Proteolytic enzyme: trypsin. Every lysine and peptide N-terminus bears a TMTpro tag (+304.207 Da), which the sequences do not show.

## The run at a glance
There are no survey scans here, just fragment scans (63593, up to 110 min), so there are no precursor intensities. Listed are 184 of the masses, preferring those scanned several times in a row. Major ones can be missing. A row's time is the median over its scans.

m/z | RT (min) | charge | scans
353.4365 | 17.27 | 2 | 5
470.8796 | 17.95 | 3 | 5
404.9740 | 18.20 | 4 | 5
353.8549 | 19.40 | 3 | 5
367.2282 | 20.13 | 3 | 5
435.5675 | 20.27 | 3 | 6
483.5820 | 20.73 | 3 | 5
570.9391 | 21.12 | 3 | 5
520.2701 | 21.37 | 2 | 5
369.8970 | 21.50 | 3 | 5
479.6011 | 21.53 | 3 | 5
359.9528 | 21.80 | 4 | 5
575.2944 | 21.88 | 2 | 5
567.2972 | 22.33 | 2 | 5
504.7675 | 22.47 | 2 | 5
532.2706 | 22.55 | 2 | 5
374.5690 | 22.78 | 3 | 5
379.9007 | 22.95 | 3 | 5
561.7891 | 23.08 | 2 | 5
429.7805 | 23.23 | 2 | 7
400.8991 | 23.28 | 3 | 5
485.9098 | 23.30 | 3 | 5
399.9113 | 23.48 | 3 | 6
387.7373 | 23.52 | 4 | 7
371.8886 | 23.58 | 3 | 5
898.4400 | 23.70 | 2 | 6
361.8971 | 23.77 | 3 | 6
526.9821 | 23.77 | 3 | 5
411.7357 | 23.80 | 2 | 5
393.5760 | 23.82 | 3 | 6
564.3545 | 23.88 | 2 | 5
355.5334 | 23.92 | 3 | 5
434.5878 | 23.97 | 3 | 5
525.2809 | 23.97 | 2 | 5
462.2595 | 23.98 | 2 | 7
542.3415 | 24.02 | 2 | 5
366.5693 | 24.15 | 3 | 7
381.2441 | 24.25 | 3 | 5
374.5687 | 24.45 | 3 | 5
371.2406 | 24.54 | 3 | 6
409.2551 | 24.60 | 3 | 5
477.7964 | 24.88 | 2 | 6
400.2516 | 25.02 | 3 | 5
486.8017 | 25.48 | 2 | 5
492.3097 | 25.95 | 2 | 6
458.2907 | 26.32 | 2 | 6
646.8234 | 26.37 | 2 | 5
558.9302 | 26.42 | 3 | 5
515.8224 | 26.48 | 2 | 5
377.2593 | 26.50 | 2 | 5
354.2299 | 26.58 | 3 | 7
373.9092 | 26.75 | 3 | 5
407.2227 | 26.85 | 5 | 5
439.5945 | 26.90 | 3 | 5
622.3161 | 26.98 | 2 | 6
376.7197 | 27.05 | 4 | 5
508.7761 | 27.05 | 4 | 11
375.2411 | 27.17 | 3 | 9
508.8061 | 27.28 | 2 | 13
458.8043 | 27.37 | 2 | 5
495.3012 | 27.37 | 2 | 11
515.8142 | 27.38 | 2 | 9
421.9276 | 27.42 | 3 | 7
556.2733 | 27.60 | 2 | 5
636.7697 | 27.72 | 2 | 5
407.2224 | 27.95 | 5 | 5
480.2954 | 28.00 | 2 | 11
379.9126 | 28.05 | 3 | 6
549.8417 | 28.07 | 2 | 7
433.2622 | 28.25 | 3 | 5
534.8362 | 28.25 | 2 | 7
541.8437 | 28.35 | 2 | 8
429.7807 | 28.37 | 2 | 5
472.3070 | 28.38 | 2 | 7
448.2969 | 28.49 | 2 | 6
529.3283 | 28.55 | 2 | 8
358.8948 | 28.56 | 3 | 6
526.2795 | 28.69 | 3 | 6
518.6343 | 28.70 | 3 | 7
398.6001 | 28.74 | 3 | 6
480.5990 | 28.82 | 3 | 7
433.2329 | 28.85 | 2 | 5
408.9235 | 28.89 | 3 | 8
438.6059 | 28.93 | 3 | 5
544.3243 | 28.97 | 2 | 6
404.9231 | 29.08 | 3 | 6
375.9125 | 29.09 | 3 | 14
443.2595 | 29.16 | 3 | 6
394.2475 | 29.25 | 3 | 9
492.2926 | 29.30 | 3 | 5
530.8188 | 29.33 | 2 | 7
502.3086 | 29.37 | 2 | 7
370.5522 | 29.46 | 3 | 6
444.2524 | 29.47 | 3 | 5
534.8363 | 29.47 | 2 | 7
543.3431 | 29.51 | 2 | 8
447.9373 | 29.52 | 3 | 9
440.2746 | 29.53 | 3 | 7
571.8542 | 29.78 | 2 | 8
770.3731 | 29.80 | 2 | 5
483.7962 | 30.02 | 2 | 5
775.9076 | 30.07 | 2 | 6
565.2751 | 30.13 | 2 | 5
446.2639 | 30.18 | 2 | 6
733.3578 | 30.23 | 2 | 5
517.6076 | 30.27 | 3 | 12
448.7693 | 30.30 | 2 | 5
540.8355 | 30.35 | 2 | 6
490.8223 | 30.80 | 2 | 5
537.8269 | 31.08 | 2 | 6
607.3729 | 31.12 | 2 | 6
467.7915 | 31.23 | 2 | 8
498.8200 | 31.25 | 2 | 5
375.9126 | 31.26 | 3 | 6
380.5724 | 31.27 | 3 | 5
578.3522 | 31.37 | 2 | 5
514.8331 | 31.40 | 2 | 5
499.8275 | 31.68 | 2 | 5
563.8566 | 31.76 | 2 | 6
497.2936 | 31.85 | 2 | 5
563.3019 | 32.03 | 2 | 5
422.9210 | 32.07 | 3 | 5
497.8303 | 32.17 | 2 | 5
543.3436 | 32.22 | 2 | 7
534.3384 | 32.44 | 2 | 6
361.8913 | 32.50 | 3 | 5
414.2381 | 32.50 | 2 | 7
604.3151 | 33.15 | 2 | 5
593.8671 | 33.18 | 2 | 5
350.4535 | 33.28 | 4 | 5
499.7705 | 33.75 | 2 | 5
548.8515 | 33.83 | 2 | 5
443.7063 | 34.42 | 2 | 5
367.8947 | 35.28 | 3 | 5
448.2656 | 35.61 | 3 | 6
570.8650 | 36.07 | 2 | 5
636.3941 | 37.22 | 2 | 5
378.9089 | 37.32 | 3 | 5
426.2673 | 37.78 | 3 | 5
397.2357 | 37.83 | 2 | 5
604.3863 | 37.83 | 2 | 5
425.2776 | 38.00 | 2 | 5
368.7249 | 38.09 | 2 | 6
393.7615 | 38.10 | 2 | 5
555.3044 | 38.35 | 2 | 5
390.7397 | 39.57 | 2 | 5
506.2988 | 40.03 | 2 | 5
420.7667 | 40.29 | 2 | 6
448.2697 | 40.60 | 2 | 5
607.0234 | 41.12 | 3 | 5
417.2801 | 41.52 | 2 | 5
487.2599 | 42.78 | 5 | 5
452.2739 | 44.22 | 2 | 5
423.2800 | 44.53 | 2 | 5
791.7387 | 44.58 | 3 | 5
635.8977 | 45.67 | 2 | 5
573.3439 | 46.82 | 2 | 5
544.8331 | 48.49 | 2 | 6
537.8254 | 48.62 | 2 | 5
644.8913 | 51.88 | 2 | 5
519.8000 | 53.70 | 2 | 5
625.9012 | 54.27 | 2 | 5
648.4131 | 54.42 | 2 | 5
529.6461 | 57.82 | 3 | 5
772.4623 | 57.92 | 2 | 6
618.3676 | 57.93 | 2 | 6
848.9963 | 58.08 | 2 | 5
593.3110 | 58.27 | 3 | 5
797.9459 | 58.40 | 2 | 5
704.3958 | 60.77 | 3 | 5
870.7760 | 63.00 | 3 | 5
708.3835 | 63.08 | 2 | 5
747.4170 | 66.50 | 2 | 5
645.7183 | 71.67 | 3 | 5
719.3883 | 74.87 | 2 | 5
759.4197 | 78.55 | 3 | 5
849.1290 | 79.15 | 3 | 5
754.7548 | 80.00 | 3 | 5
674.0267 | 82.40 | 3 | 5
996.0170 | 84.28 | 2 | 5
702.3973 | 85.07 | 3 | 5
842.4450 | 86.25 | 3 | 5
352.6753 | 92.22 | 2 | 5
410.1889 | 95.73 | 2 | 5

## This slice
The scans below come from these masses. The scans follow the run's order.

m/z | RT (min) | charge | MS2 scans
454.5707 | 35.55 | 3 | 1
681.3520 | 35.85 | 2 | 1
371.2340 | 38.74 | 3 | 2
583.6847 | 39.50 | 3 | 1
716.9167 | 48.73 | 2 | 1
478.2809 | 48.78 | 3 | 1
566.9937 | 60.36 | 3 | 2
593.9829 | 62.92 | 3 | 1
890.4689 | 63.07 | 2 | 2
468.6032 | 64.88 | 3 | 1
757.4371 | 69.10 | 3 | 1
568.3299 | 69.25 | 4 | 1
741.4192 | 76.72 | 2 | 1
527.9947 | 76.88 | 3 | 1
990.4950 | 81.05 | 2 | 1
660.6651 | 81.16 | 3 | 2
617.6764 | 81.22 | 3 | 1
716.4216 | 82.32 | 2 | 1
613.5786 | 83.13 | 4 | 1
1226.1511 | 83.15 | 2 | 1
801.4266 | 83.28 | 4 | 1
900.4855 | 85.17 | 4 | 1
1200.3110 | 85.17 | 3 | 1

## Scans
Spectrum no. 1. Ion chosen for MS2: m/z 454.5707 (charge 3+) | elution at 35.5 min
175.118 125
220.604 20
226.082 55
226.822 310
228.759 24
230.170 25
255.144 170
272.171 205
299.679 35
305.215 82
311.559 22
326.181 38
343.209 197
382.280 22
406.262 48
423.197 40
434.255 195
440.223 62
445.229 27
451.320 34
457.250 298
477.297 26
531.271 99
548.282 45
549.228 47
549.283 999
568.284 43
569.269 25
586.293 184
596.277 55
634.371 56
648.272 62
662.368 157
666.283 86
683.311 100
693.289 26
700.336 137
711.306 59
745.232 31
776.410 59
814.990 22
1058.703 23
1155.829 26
Peaks accounted for: y1 at 175.12; y2 at 272.17; y3 at 343.21; y4 at 457.25; y5 at 586.29; y6 at 700.34; b1 at 434.26; b2 at 549.28; b3 at 662.37; b4 at 776.41; y2-NH3 at 255.14; y3-NH3 at 326.18; y4-NH3 at 440.22; y5-H2O at 568.28; y5-NH3 at 569.27; y6-NH3 at 683.31; b2-H2O at 531.27; a1 at 406.26; a3 at 634.37; cleaved tag at 305.22
Candidate sequences: {"EDLNENAPR": 0.99}

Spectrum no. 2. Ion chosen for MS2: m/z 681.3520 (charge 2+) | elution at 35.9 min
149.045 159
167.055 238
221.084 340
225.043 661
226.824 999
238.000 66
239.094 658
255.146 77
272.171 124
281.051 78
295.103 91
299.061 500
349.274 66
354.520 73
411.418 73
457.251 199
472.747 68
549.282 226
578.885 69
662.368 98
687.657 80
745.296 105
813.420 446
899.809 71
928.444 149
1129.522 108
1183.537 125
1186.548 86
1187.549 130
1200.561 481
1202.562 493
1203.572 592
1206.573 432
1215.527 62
Same neutral mass as scan 1, at another charge and at about the same time. The peaks in common include that scan's b2, b3, y2 and y4.
Peaks accounted for: y2 at 272.17; y4 at 457.25; y7 at 813.42; y8 at 928.44; b2 at 549.28; b3 at 662.37; y2-NH3 at 255.15
Candidate sequences: {"EDLNENAPR": 0.99}

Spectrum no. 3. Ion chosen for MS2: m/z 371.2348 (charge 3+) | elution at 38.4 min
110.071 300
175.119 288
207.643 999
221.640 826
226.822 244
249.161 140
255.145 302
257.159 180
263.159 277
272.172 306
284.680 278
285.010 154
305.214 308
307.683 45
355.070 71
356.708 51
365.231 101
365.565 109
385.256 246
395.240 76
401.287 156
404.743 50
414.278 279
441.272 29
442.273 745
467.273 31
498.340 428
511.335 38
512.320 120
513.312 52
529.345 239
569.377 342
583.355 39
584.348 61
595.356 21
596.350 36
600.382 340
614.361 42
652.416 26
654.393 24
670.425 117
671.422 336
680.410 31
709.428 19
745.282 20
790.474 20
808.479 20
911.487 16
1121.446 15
Peaks accounted for: y1 at 175.12; y2 at 272.17; y3 at 385.26; y4 at 498.34; y5 at 569.38; y6 at 670.43; b1 at 442.27; b1^2 at 221.64; b3 at 614.36; b3^2 at 307.68; y2-NH3 at 255.15; y6-H2O at 652.42; b2-H2O^2 at 263.16; b3-H2O at 596.35; b4-H2O at 709.43; a1 at 414.28; prec-H2O^3 at 365.23; imm. H at 110.07; cleaved tag at 305.21; prec-H2O^3 isotope at 365.57
Candidate sequences: {"HTAIIPR": 0.99}

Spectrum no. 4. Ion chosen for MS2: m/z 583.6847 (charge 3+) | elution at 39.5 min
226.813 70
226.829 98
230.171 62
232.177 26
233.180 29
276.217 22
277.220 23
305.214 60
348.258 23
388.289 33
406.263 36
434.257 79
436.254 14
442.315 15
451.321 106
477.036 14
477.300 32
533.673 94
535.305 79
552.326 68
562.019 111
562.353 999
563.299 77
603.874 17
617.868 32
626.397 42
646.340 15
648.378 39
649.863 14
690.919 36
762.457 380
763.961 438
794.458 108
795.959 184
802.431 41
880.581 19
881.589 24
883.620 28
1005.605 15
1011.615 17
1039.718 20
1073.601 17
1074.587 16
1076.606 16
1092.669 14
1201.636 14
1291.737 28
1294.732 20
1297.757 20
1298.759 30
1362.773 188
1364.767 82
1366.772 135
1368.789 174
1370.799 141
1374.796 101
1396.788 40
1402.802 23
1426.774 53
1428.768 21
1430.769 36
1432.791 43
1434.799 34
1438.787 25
Peaks accounted for: y1 at 451.32; y2 at 883.62; y2^2 at 442.32; y4 at 1039.72; b1 at 434.26; b2 at 563.30; b6^2 at 649.86; y6-NH3 at 1298.76; b3-CH4SO at 646.34; b5-CH4SO at 802.43; a1 at 406.26; a2 at 535.31; prec-CH4SO^3 at 562.35; cleaved tag at 305.21
Candidate sequences: {"EEM(ox)GVKK": 0.90}

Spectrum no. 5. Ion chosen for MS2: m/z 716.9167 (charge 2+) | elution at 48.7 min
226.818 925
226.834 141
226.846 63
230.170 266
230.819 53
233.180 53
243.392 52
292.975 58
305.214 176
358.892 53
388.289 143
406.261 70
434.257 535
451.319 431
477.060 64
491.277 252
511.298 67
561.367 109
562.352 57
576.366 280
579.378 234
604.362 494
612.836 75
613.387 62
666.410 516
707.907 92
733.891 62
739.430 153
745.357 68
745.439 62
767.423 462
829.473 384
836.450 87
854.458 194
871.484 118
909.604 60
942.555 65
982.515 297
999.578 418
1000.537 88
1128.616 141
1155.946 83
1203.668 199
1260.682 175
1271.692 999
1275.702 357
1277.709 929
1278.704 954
Peaks accounted for: y1 at 451.32; y2 at 579.38; y3 at 666.41; y4 at 829.47; y5 at 942.56; y6 at 999.58; b1 at 434.26; b2 at 491.28; b3 at 604.36; b4 at 767.42; b5 at 854.46; b6 at 982.52; y2-H2O at 561.37; y2-NH3 at 562.35; b5-H2O at 836.45; a1 at 406.26; a3 at 576.37; a4 at 739.43; prec-H2O^2 at 707.91; cleaved tag at 305.21
Candidate sequences: {"EGLYSQK": 0.99}

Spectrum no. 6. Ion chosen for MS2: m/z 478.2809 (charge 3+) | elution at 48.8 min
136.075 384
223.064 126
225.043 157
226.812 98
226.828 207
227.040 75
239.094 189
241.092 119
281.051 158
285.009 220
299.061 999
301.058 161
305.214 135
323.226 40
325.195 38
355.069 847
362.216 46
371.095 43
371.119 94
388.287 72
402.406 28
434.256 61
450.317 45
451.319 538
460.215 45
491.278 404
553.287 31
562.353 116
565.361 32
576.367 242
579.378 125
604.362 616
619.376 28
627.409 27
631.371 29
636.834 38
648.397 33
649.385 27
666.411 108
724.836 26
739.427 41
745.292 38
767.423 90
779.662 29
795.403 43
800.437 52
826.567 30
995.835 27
The same neutral mass as scan 5, in a different charge state and at about the same time. Shared peaks include that scan's b1, b2, b3, b4, y1, y2 and y3.
Peaks accounted for: y1 at 451.32; y2 at 579.38; y3 at 666.41; b1 at 434.26; b2 at 491.28; b3 at 604.36; b4 at 767.42; y2-NH3 at 562.35; y3-H2O at 648.40; y3-NH3 at 649.39; y3-NH3^2 at 325.20; a3 at 576.37; a4 at 739.43; imm. Y at 136.08; cleaved tag at 305.21
Candidate sequences: {"EGLYSQK": 0.98}

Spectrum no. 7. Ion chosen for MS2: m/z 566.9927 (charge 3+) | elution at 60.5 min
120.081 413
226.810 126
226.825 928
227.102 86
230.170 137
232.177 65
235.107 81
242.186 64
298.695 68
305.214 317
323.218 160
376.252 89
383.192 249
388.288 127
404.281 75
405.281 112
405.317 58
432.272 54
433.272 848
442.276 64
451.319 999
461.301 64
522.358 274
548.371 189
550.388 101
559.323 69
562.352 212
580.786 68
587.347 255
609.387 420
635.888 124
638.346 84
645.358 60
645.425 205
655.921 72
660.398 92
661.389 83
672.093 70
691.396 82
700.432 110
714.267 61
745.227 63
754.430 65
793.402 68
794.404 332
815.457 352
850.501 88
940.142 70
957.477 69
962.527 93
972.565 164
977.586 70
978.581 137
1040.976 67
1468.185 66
Peaks accounted for: y1 at 451.32; y2 at 522.36; y3 at 609.39; b1 at 433.27; b3 at 587.35; b4 at 700.43; b5 at 815.46; b6 at 962.53; a1 at 405.28; int PGLD at 383.19; imm. F at 120.08; cleaved tag at 305.21
Candidate sequences: {"QPGLDFQSAK": 0.99}

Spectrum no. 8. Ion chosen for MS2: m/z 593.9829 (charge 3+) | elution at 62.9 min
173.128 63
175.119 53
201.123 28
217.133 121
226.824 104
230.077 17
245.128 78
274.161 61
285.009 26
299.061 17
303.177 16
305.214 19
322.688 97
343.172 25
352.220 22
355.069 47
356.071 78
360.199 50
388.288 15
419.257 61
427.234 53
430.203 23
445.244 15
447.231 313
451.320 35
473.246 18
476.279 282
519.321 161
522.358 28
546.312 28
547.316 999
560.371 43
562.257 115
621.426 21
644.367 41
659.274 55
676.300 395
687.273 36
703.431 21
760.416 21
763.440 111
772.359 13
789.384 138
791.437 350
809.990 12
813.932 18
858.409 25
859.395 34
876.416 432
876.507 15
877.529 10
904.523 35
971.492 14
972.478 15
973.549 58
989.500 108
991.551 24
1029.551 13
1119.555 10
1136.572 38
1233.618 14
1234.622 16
Peaks accounted for: y1 at 175.12; y3 at 303.18; y4 at 360.20; y5 at 447.23; y6 at 562.26; y7 at 676.30; y8 at 789.38; y9 at 876.42; y10 at 989.50; y11 at 1136.57; y12 at 1233.62; b1 at 419.26; b2 at 476.28; b3 at 547.32; b4 at 644.37; b5 at 791.44; b6 at 904.52; b7 at 991.55; y4-NH3 at 343.17; y5-NH3 at 430.20; y7-NH3 at 659.27; y8-NH3 at 772.36; y9-H2O at 858.41; y9-NH3 at 859.40; y10-H2O at 971.49; y10-NH3 at 972.48; b7-H2O at 973.55; a3 at 519.32; a5 at 763.44; int IS-CO at 173.13; int IS at 201.12; int PF-CO at 217.13; int ND at 230.08; int PF at 245.13; int PFIS at 445.24; cleaved tag at 305.21; y12 isotope at 1234.62
Candidate sequences: {"NGAPFISINDSGGAR": 0.99}

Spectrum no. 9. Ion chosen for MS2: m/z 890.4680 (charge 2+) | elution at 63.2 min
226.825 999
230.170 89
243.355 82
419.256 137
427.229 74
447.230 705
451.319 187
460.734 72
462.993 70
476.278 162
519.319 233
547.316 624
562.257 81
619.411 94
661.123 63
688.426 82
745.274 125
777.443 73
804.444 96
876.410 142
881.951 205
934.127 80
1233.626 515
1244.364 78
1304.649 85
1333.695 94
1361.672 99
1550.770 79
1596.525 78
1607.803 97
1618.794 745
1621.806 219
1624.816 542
The same neutral mass as scan 8, at another charge and at about the same time. The peaks in common include that scan's b1, b2, b3, y5, y6, y9 and y12.
Peaks accounted for: y5 at 447.23; y6 at 562.26; y9 at 876.41; y12 at 1233.63; y13 at 1304.65; y14 at 1361.67; b1 at 419.26; b2 at 476.28; b3 at 547.32; b10 at 1333.70; a3 at 519.32; prec-NH3^2 at 881.95
Candidate sequences: {"NGAPFISINDSGGAR": 0.90}

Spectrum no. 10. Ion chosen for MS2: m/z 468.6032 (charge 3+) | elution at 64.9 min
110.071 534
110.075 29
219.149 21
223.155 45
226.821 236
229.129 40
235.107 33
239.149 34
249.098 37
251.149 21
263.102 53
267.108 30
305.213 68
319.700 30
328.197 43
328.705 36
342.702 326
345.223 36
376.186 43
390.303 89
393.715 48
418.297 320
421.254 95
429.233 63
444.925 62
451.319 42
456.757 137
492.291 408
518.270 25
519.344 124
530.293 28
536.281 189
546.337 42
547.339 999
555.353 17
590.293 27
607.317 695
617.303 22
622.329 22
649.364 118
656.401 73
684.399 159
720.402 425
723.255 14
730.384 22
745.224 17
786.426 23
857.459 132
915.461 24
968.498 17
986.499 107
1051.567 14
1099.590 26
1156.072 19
Peaks accounted for: y3 at 345.22; y4 at 492.29; y5 at 607.32; y6 at 720.40; y7 at 857.46; y7^2 at 429.23; y8 at 986.50; b1 at 418.30; b2 at 547.34; b3 at 684.40; b3^2 at 342.70; b5^2 at 456.76; b6^2 at 530.29; y2-NH3 at 229.13; y3-NH3 at 328.20; y5-NH3 at 590.29; y8-H2O at 968.50; b8-NH3^2 at 649.36; a1 at 390.30; a2 at 519.34; a3 at 656.40; int HI-CO at 223.16; int DF-CO at 235.11; int HI at 251.15; int DF at 263.10; int Q(deam)H at 267.11; int IDF at 376.19; int DFVR at 518.27; imm. H at 110.07; cleaved tag at 305.21
Candidate sequences: {"LQ(deam)HIDFVRA": 0.99}

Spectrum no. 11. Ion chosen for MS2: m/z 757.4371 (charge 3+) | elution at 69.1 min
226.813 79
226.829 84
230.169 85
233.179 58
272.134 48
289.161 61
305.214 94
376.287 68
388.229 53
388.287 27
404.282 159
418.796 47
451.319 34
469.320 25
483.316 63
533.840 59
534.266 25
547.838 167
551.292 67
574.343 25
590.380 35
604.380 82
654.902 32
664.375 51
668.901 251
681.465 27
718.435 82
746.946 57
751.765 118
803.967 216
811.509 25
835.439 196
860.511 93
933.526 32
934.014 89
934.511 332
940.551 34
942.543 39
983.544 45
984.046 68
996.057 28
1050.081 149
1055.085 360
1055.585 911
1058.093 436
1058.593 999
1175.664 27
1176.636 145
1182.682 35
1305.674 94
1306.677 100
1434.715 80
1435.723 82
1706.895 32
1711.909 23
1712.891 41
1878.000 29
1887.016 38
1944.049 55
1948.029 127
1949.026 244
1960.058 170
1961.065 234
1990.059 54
Peaks accounted for: y2 at 289.16; y3 at 388.23; y4 at 551.29; y5 at 664.38; y7 at 835.44; y8 at 934.51; y10 at 1176.64; y11 at 1305.67; y12 at 1434.72; y13^2 at 934.01; b1 at 404.28; b2^2 at 418.80; b3^2 at 483.32; b4^2 at 547.84; b5^2 at 604.38; b6^2 at 668.90; b7^2 at 718.44; b8^2 at 746.95; b9^2 at 803.97; b10^2 at 860.51; y2-NH3 at 272.13; y4-NH3 at 534.27; b11-NH3^2 at 933.53; a1 at 376.29; prec-NH3^3 at 751.77; cleaved tag at 305.21; y11 isotope at 1306.68; y12 isotope at 1435.72
Candidate sequences: {"VKEELEVGNLYVNR": 0.99}

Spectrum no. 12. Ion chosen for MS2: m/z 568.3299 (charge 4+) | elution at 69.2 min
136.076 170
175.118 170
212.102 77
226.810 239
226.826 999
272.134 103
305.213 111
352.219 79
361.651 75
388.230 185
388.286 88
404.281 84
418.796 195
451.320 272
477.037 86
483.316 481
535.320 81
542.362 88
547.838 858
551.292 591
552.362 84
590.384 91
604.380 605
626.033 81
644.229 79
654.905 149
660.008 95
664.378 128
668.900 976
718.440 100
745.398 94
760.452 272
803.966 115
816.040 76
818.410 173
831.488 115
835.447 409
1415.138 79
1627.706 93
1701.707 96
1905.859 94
Same neutral mass as scan 11, in a different charge state and at about the same time. Recurring here: that scan's b5^2, b6^2, b7^2, b9^2, y3, y4, y5 and y7.
Peaks accounted for: y1 at 175.12; y3 at 388.23; y4 at 551.29; y5 at 664.38; y7 at 835.45; b1 at 404.28; b2^2 at 418.80; b3^2 at 483.32; b4^2 at 547.84; b5^2 at 604.38; b6^2 at 668.90; b7^2 at 718.44; b9^2 at 803.97; y2-NH3 at 272.13; y7-NH3 at 818.41; imm. Y at 136.08; cleaved tag at 305.21
Candidate sequences: {"VKEELEVGNLYVNR": 0.99}

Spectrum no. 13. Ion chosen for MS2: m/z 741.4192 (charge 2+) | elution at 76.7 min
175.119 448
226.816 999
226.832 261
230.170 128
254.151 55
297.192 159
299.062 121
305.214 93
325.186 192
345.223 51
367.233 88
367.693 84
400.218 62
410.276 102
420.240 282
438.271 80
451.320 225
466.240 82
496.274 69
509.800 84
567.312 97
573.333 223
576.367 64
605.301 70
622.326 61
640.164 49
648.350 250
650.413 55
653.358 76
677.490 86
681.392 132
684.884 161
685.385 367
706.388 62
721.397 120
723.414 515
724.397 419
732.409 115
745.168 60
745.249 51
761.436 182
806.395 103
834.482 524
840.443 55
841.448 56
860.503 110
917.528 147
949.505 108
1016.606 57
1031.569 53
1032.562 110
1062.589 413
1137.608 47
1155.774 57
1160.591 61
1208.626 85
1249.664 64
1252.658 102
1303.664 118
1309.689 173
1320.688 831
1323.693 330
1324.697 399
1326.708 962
Peaks accounted for: y1 at 175.12; y4 at 466.24; y6 at 622.33; y7 at 721.40; y8 at 834.48; y9 at 949.51; y10 at 1062.59; b1 at 420.24; b3 at 648.35; b4 at 761.44; b5 at 860.50; b6 at 917.53; y6-NH3 at 605.30; prec-H2O^2 at 732.41; cleaved tag at 305.21
Candidate sequences: {"DIDIVGVGSFR": 0.99}

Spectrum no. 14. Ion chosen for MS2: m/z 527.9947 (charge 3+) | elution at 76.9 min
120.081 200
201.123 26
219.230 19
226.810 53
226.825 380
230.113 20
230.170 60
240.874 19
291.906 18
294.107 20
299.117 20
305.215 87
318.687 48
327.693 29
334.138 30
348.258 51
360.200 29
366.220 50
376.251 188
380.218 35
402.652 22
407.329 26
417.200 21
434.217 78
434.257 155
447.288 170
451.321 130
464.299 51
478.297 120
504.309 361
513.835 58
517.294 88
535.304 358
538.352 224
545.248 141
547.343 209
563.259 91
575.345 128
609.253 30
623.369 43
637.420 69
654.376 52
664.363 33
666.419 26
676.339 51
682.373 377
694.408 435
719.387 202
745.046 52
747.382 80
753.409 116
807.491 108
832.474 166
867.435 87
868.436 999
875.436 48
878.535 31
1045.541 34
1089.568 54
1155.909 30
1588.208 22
Peaks accounted for: y1 at 451.32; y2 at 538.35; y3 at 637.42; b4 at 719.39; b5 at 832.47; cleaved tag at 305.22
Candidate sequences: {"DEIGLLVSK": 0.85, "other": 0.15}

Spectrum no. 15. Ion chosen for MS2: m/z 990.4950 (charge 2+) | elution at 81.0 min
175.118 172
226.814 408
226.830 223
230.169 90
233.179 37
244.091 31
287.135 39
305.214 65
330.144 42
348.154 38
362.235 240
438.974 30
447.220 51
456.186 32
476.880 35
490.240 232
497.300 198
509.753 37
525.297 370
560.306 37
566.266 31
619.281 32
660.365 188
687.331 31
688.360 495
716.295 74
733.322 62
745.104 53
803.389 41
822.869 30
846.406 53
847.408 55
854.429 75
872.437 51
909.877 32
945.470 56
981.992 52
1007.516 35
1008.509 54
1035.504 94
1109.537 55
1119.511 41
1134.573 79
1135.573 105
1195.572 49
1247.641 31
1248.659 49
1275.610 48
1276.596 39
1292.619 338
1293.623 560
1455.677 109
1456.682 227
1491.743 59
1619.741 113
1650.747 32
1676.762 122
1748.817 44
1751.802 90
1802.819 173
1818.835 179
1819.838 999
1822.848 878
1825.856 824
Peaks accounted for: y1 at 175.12; y3 at 490.24; y4 at 619.28; y5 at 733.32; y6 at 846.41; y7 at 945.47; y9 at 1195.57; y10 at 1292.62; y11 at 1455.68; b1 at 362.24; b2 at 525.30; b3 at 688.36; b5 at 872.44; b6 at 1035.50; b7 at 1134.57; b8 at 1247.64; y2-NH3 at 287.14; y5-NH3 at 716.30; y10-NH3 at 1275.61; b5-H2O at 854.43; a2 at 497.30; a3 at 660.37; a6 at 1007.52; int YPS-H2O at 330.14; int YPS at 348.15; int PSYV at 447.22; int PSYVL at 560.31; cleaved tag at 305.21; y6 isotope at 847.41; b7 isotope at 1135.57
Candidate sequences: {"GYYPSYVLNEWER": 0.99}

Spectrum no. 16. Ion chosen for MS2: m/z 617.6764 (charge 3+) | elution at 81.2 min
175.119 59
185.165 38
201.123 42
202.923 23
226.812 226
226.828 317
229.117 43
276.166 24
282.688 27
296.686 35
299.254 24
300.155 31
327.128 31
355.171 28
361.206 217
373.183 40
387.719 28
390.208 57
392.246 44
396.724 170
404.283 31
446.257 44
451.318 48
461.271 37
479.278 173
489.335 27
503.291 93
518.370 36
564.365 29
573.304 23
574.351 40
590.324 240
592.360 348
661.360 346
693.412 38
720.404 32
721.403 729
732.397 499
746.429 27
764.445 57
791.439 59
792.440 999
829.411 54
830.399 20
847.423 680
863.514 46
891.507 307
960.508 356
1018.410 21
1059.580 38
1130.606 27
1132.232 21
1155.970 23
Peaks accounted for: y1 at 175.12; y2 at 276.17; y3 at 390.21; y4 at 503.29; y5 at 590.32; y6 at 661.36; y7 at 732.40; y8 at 847.42; y9 at 960.51; y10 at 1059.58; y11 at 1130.61; b1 at 392.25; b2 at 479.28; b3 at 592.36; b4 at 721.40; b5 at 792.44; b6 at 891.51; y3-NH3 at 373.18; y8-H2O at 829.41; y8-NH3 at 830.40; b2-H2O at 461.27; b3-H2O at 574.35; a3 at 564.37; a4 at 693.41; a5 at 764.45; a6 at 863.51; int SI at 201.12; int ID at 229.12; int EAV at 300.16
Candidate sequences: {"SSIEAVIDAASINTR": 0.99}

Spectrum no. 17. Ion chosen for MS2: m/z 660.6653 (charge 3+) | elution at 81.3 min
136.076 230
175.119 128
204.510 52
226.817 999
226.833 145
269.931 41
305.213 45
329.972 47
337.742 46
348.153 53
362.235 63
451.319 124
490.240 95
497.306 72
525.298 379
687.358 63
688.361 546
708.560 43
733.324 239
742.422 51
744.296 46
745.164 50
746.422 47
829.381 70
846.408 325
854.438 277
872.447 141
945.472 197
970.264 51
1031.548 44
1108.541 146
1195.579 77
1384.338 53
Same neutral mass as scan 15, in a different charge state and at about the same time. The peaks in common include that scan's b3, b5, y1, y3, y5, y6, y7 and y9.
Peaks accounted for: y1 at 175.12; y3 at 490.24; y5 at 733.32; y6 at 846.41; y7 at 945.47; y8 at 1108.54; y9 at 1195.58; b1 at 362.24; b2 at 525.30; b3 at 688.36; b5 at 872.45; y6-NH3 at 829.38; b5-H2O at 854.44; a2 at 497.31; int YPS at 348.15; imm. Y at 136.08; cleaved tag at 305.21
Candidate sequences: {"GYYPSYVLNEWER": 0.99}

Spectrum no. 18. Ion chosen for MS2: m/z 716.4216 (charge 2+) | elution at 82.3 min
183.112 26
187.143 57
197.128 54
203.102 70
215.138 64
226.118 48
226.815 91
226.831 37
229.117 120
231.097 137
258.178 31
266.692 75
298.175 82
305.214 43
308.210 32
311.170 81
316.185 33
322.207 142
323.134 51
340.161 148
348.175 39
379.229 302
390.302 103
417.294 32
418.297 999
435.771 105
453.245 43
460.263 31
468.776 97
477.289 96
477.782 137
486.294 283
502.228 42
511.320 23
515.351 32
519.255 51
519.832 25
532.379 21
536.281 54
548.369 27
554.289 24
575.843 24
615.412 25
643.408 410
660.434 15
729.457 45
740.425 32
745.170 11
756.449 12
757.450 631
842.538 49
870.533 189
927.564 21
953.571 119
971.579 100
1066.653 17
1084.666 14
Peaks accounted for: y3 at 348.18; b1 at 418.30; b2 at 515.35; b3 at 643.41; b4 at 757.45; b5 at 870.53; b6 at 971.58; b7 at 1084.67; y2-H2O at 229.12; b4-NH3 at 740.43; b6-H2O at 953.57; b7-H2O at 1066.65; a1 at 390.30; a3 at 615.41; a4 at 729.46; a5 at 842.54; int IT-CO at 187.14; int IT-H2O at 197.13; int TE-CO at 203.10; int IT at 215.14; int PQ at 226.12; int TE at 231.10; int TLT-H2O at 298.18; int TLT at 316.19; int PQN at 340.16; int PQNI at 453.25; int PQNIT at 554.29; cleaved tag at 305.21
Candidate sequences: {"LPQNITLTEV": 0.99}

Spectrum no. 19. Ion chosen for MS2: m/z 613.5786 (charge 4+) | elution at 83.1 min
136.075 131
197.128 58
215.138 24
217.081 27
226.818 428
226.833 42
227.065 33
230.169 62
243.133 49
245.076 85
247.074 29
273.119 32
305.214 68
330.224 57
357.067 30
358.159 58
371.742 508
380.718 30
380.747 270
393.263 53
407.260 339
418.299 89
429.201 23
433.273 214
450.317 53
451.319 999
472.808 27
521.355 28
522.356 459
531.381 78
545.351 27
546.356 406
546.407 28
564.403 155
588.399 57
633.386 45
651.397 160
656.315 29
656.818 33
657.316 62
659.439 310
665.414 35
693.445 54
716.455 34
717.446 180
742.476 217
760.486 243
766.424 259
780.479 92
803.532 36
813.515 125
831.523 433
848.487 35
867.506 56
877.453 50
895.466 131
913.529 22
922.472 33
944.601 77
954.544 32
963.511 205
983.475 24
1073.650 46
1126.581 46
Peaks accounted for: y1 at 451.32; y2 at 564.40; y3 at 693.45; y4 at 780.48; y5 at 867.51; y6 at 954.54; b1 at 418.30; b2 at 531.38; b3 at 588.40; b4 at 717.45; b5 at 848.49; b6 at 963.51; b7 at 1126.58; int TGN at 273.12; imm. Y at 136.08; cleaved tag at 305.21
Candidate sequences: {"LLGEMDYVTGNSSSELK": 0.99}

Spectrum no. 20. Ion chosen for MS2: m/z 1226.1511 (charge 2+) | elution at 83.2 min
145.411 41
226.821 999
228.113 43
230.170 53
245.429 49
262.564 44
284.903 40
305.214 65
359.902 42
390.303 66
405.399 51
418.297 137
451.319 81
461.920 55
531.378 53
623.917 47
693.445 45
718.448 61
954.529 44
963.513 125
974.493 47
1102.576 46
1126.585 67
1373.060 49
The same neutral mass as scan 19, in a different charge state and at about the same time. The peaks in common include scan 19's b1, b2, b6, b7, y1 and y3.
Peaks accounted for: y1 at 451.32; y3 at 693.45; b1 at 418.30; b2 at 531.38; b6 at 963.51; b7 at 1126.59; a1 at 390.30; cleaved tag at 305.21
Candidate sequences: {"LLGEMDYVTGNSSSELK": 0.90}

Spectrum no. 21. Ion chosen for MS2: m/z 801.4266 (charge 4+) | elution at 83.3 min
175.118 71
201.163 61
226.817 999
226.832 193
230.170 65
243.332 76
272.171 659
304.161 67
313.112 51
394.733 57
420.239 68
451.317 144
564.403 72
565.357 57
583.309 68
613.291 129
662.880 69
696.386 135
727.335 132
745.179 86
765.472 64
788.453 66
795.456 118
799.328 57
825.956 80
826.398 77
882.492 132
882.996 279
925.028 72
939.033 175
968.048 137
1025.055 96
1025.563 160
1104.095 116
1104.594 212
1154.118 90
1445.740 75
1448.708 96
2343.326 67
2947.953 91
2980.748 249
Peaks accounted for: y1 at 175.12; y2 at 272.17; y5 at 613.29; y6 at 727.34; y7 at 826.40; b1 at 420.24; b2 at 583.31; b3 at 696.39; b4 at 795.46; b12^2 at 825.96; b13^2 at 882.49; b14^2 at 939.03; b16^2 at 1025.06; b18^2 at 1104.10; b16^2 isotope at 1025.56; b18^2 isotope at 1104.59
Candidate sequences: {"DYLVVATTRPETLLGDTGVAVNPEDPR": 0.99}

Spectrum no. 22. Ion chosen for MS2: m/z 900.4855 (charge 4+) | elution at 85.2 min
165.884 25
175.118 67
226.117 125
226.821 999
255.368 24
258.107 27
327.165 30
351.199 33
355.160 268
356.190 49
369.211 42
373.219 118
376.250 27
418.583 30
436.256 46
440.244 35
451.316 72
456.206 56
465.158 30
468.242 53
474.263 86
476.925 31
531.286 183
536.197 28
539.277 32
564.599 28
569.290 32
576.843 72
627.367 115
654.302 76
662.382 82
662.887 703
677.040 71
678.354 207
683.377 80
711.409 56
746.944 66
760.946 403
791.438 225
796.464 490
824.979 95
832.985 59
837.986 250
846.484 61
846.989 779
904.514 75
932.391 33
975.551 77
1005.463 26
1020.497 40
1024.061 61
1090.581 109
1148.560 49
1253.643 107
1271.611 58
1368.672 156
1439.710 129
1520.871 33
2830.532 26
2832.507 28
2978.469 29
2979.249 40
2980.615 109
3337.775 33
Peaks accounted for: y1 at 175.12; y3 at 373.22; y4 at 474.26; y5 at 531.29; y6 at 678.35; y7 at 791.44; y8 at 904.51; y9 at 975.55; y10 at 1090.58; y11 at 1253.64; y12 at 1368.67; y13 at 1439.71; b1 at 376.25; b6^2 at 576.84; b7^2 at 627.37; b8^2 at 662.89; b9^2 at 711.41; b10 at 1520.87; b10^2 at 760.95; b11^2 at 796.46; b12^2 at 846.99; b15^2 at 1024.06; y3-NH3 at 356.19; b12-H2O^2 at 837.99; int PQ at 226.12; int QE at 258.11; int TPQ at 327.17; int PQE at 355.16; int TAPV at 369.21; int TPQE at 456.21; int ADYD at 465.16; int PQEL at 468.24; int PQELA at 539.28; int PQELAD at 654.30
Candidate sequences: {"AGGKTQ(deam)TAPVATPQELADYDAIIFGTPTR": 0.90}

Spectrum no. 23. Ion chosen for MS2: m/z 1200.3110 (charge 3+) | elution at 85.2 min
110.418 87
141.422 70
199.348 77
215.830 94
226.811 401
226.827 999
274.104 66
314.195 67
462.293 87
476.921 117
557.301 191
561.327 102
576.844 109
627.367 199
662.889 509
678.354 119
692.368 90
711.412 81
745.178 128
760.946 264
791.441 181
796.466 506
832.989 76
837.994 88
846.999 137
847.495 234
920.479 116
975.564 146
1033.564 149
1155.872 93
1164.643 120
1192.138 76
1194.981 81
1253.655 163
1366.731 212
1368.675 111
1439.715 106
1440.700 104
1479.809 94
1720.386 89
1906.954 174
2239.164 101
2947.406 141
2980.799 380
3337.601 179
The same neutral mass as scan 22, in a different charge state and at about the same time. The peaks in common include that scan's b11^2, b12^2, y6, y7, y9, y11, y12 and y13.
Peaks accounted for: y6 at 678.35; y7 at 791.44; y9 at 975.56; y11 at 1253.66; y12 at 1368.68; y13 at 1439.72; y17 at 1906.95; b6^2 at 576.84; b7^2 at 627.37; b8^2 at 662.89; b9^2 at 711.41; b10^2 at 760.95; b11^2 at 796.47; b12^2 at 847.00; b12-H2O^2 at 837.99; b18-H2O^2 at 1164.64; a3 at 462.29; b12^2 isotope at 847.50
Candidate sequences: {"AGGKTQ(deam)TAPVATPQELADYDAIIFGTPTR": 0.50, "other": 0.50}

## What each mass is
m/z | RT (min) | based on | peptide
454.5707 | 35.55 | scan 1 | EDLNENAPR
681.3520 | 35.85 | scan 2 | EDLNENAPR
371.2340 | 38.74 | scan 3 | HTAIIPR
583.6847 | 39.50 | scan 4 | EEM(ox)GVKK
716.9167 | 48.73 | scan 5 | EGLYSQK
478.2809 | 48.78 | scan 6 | EGLYSQK
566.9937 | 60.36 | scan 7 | QPGLDFQSAK
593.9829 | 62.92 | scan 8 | NGAPFISINDSGGAR
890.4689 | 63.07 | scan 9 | NGAPFISINDSGGAR
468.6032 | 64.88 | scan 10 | LQ(deam)HIDFVRA
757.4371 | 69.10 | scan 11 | VKEELEVGNLYVNR
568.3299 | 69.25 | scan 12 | VKEELEVGNLYVNR
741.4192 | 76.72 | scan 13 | DIDIVGVGSFR
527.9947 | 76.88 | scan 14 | DEIGLLVSK
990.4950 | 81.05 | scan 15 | GYYPSYVLNEWER
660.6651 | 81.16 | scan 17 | GYYPSYVLNEWER
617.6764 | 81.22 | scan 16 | SSIEAVIDAASINTR
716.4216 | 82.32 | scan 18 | LPQNITLTEV
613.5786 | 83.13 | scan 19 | LLGEMDYVTGNSSSELK
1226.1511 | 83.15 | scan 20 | LLGEMDYVTGNSSSELK
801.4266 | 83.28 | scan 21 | DYLVVATTRPETLLGDTGVAVNPEDPR
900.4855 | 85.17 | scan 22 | AGGKTQ(deam)TAPVATPQELADYDAIIFGTPTR
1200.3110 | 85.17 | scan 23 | AGGKTQ(deam)TAPVATPQELADYDAIIFGTPTR (uncertain)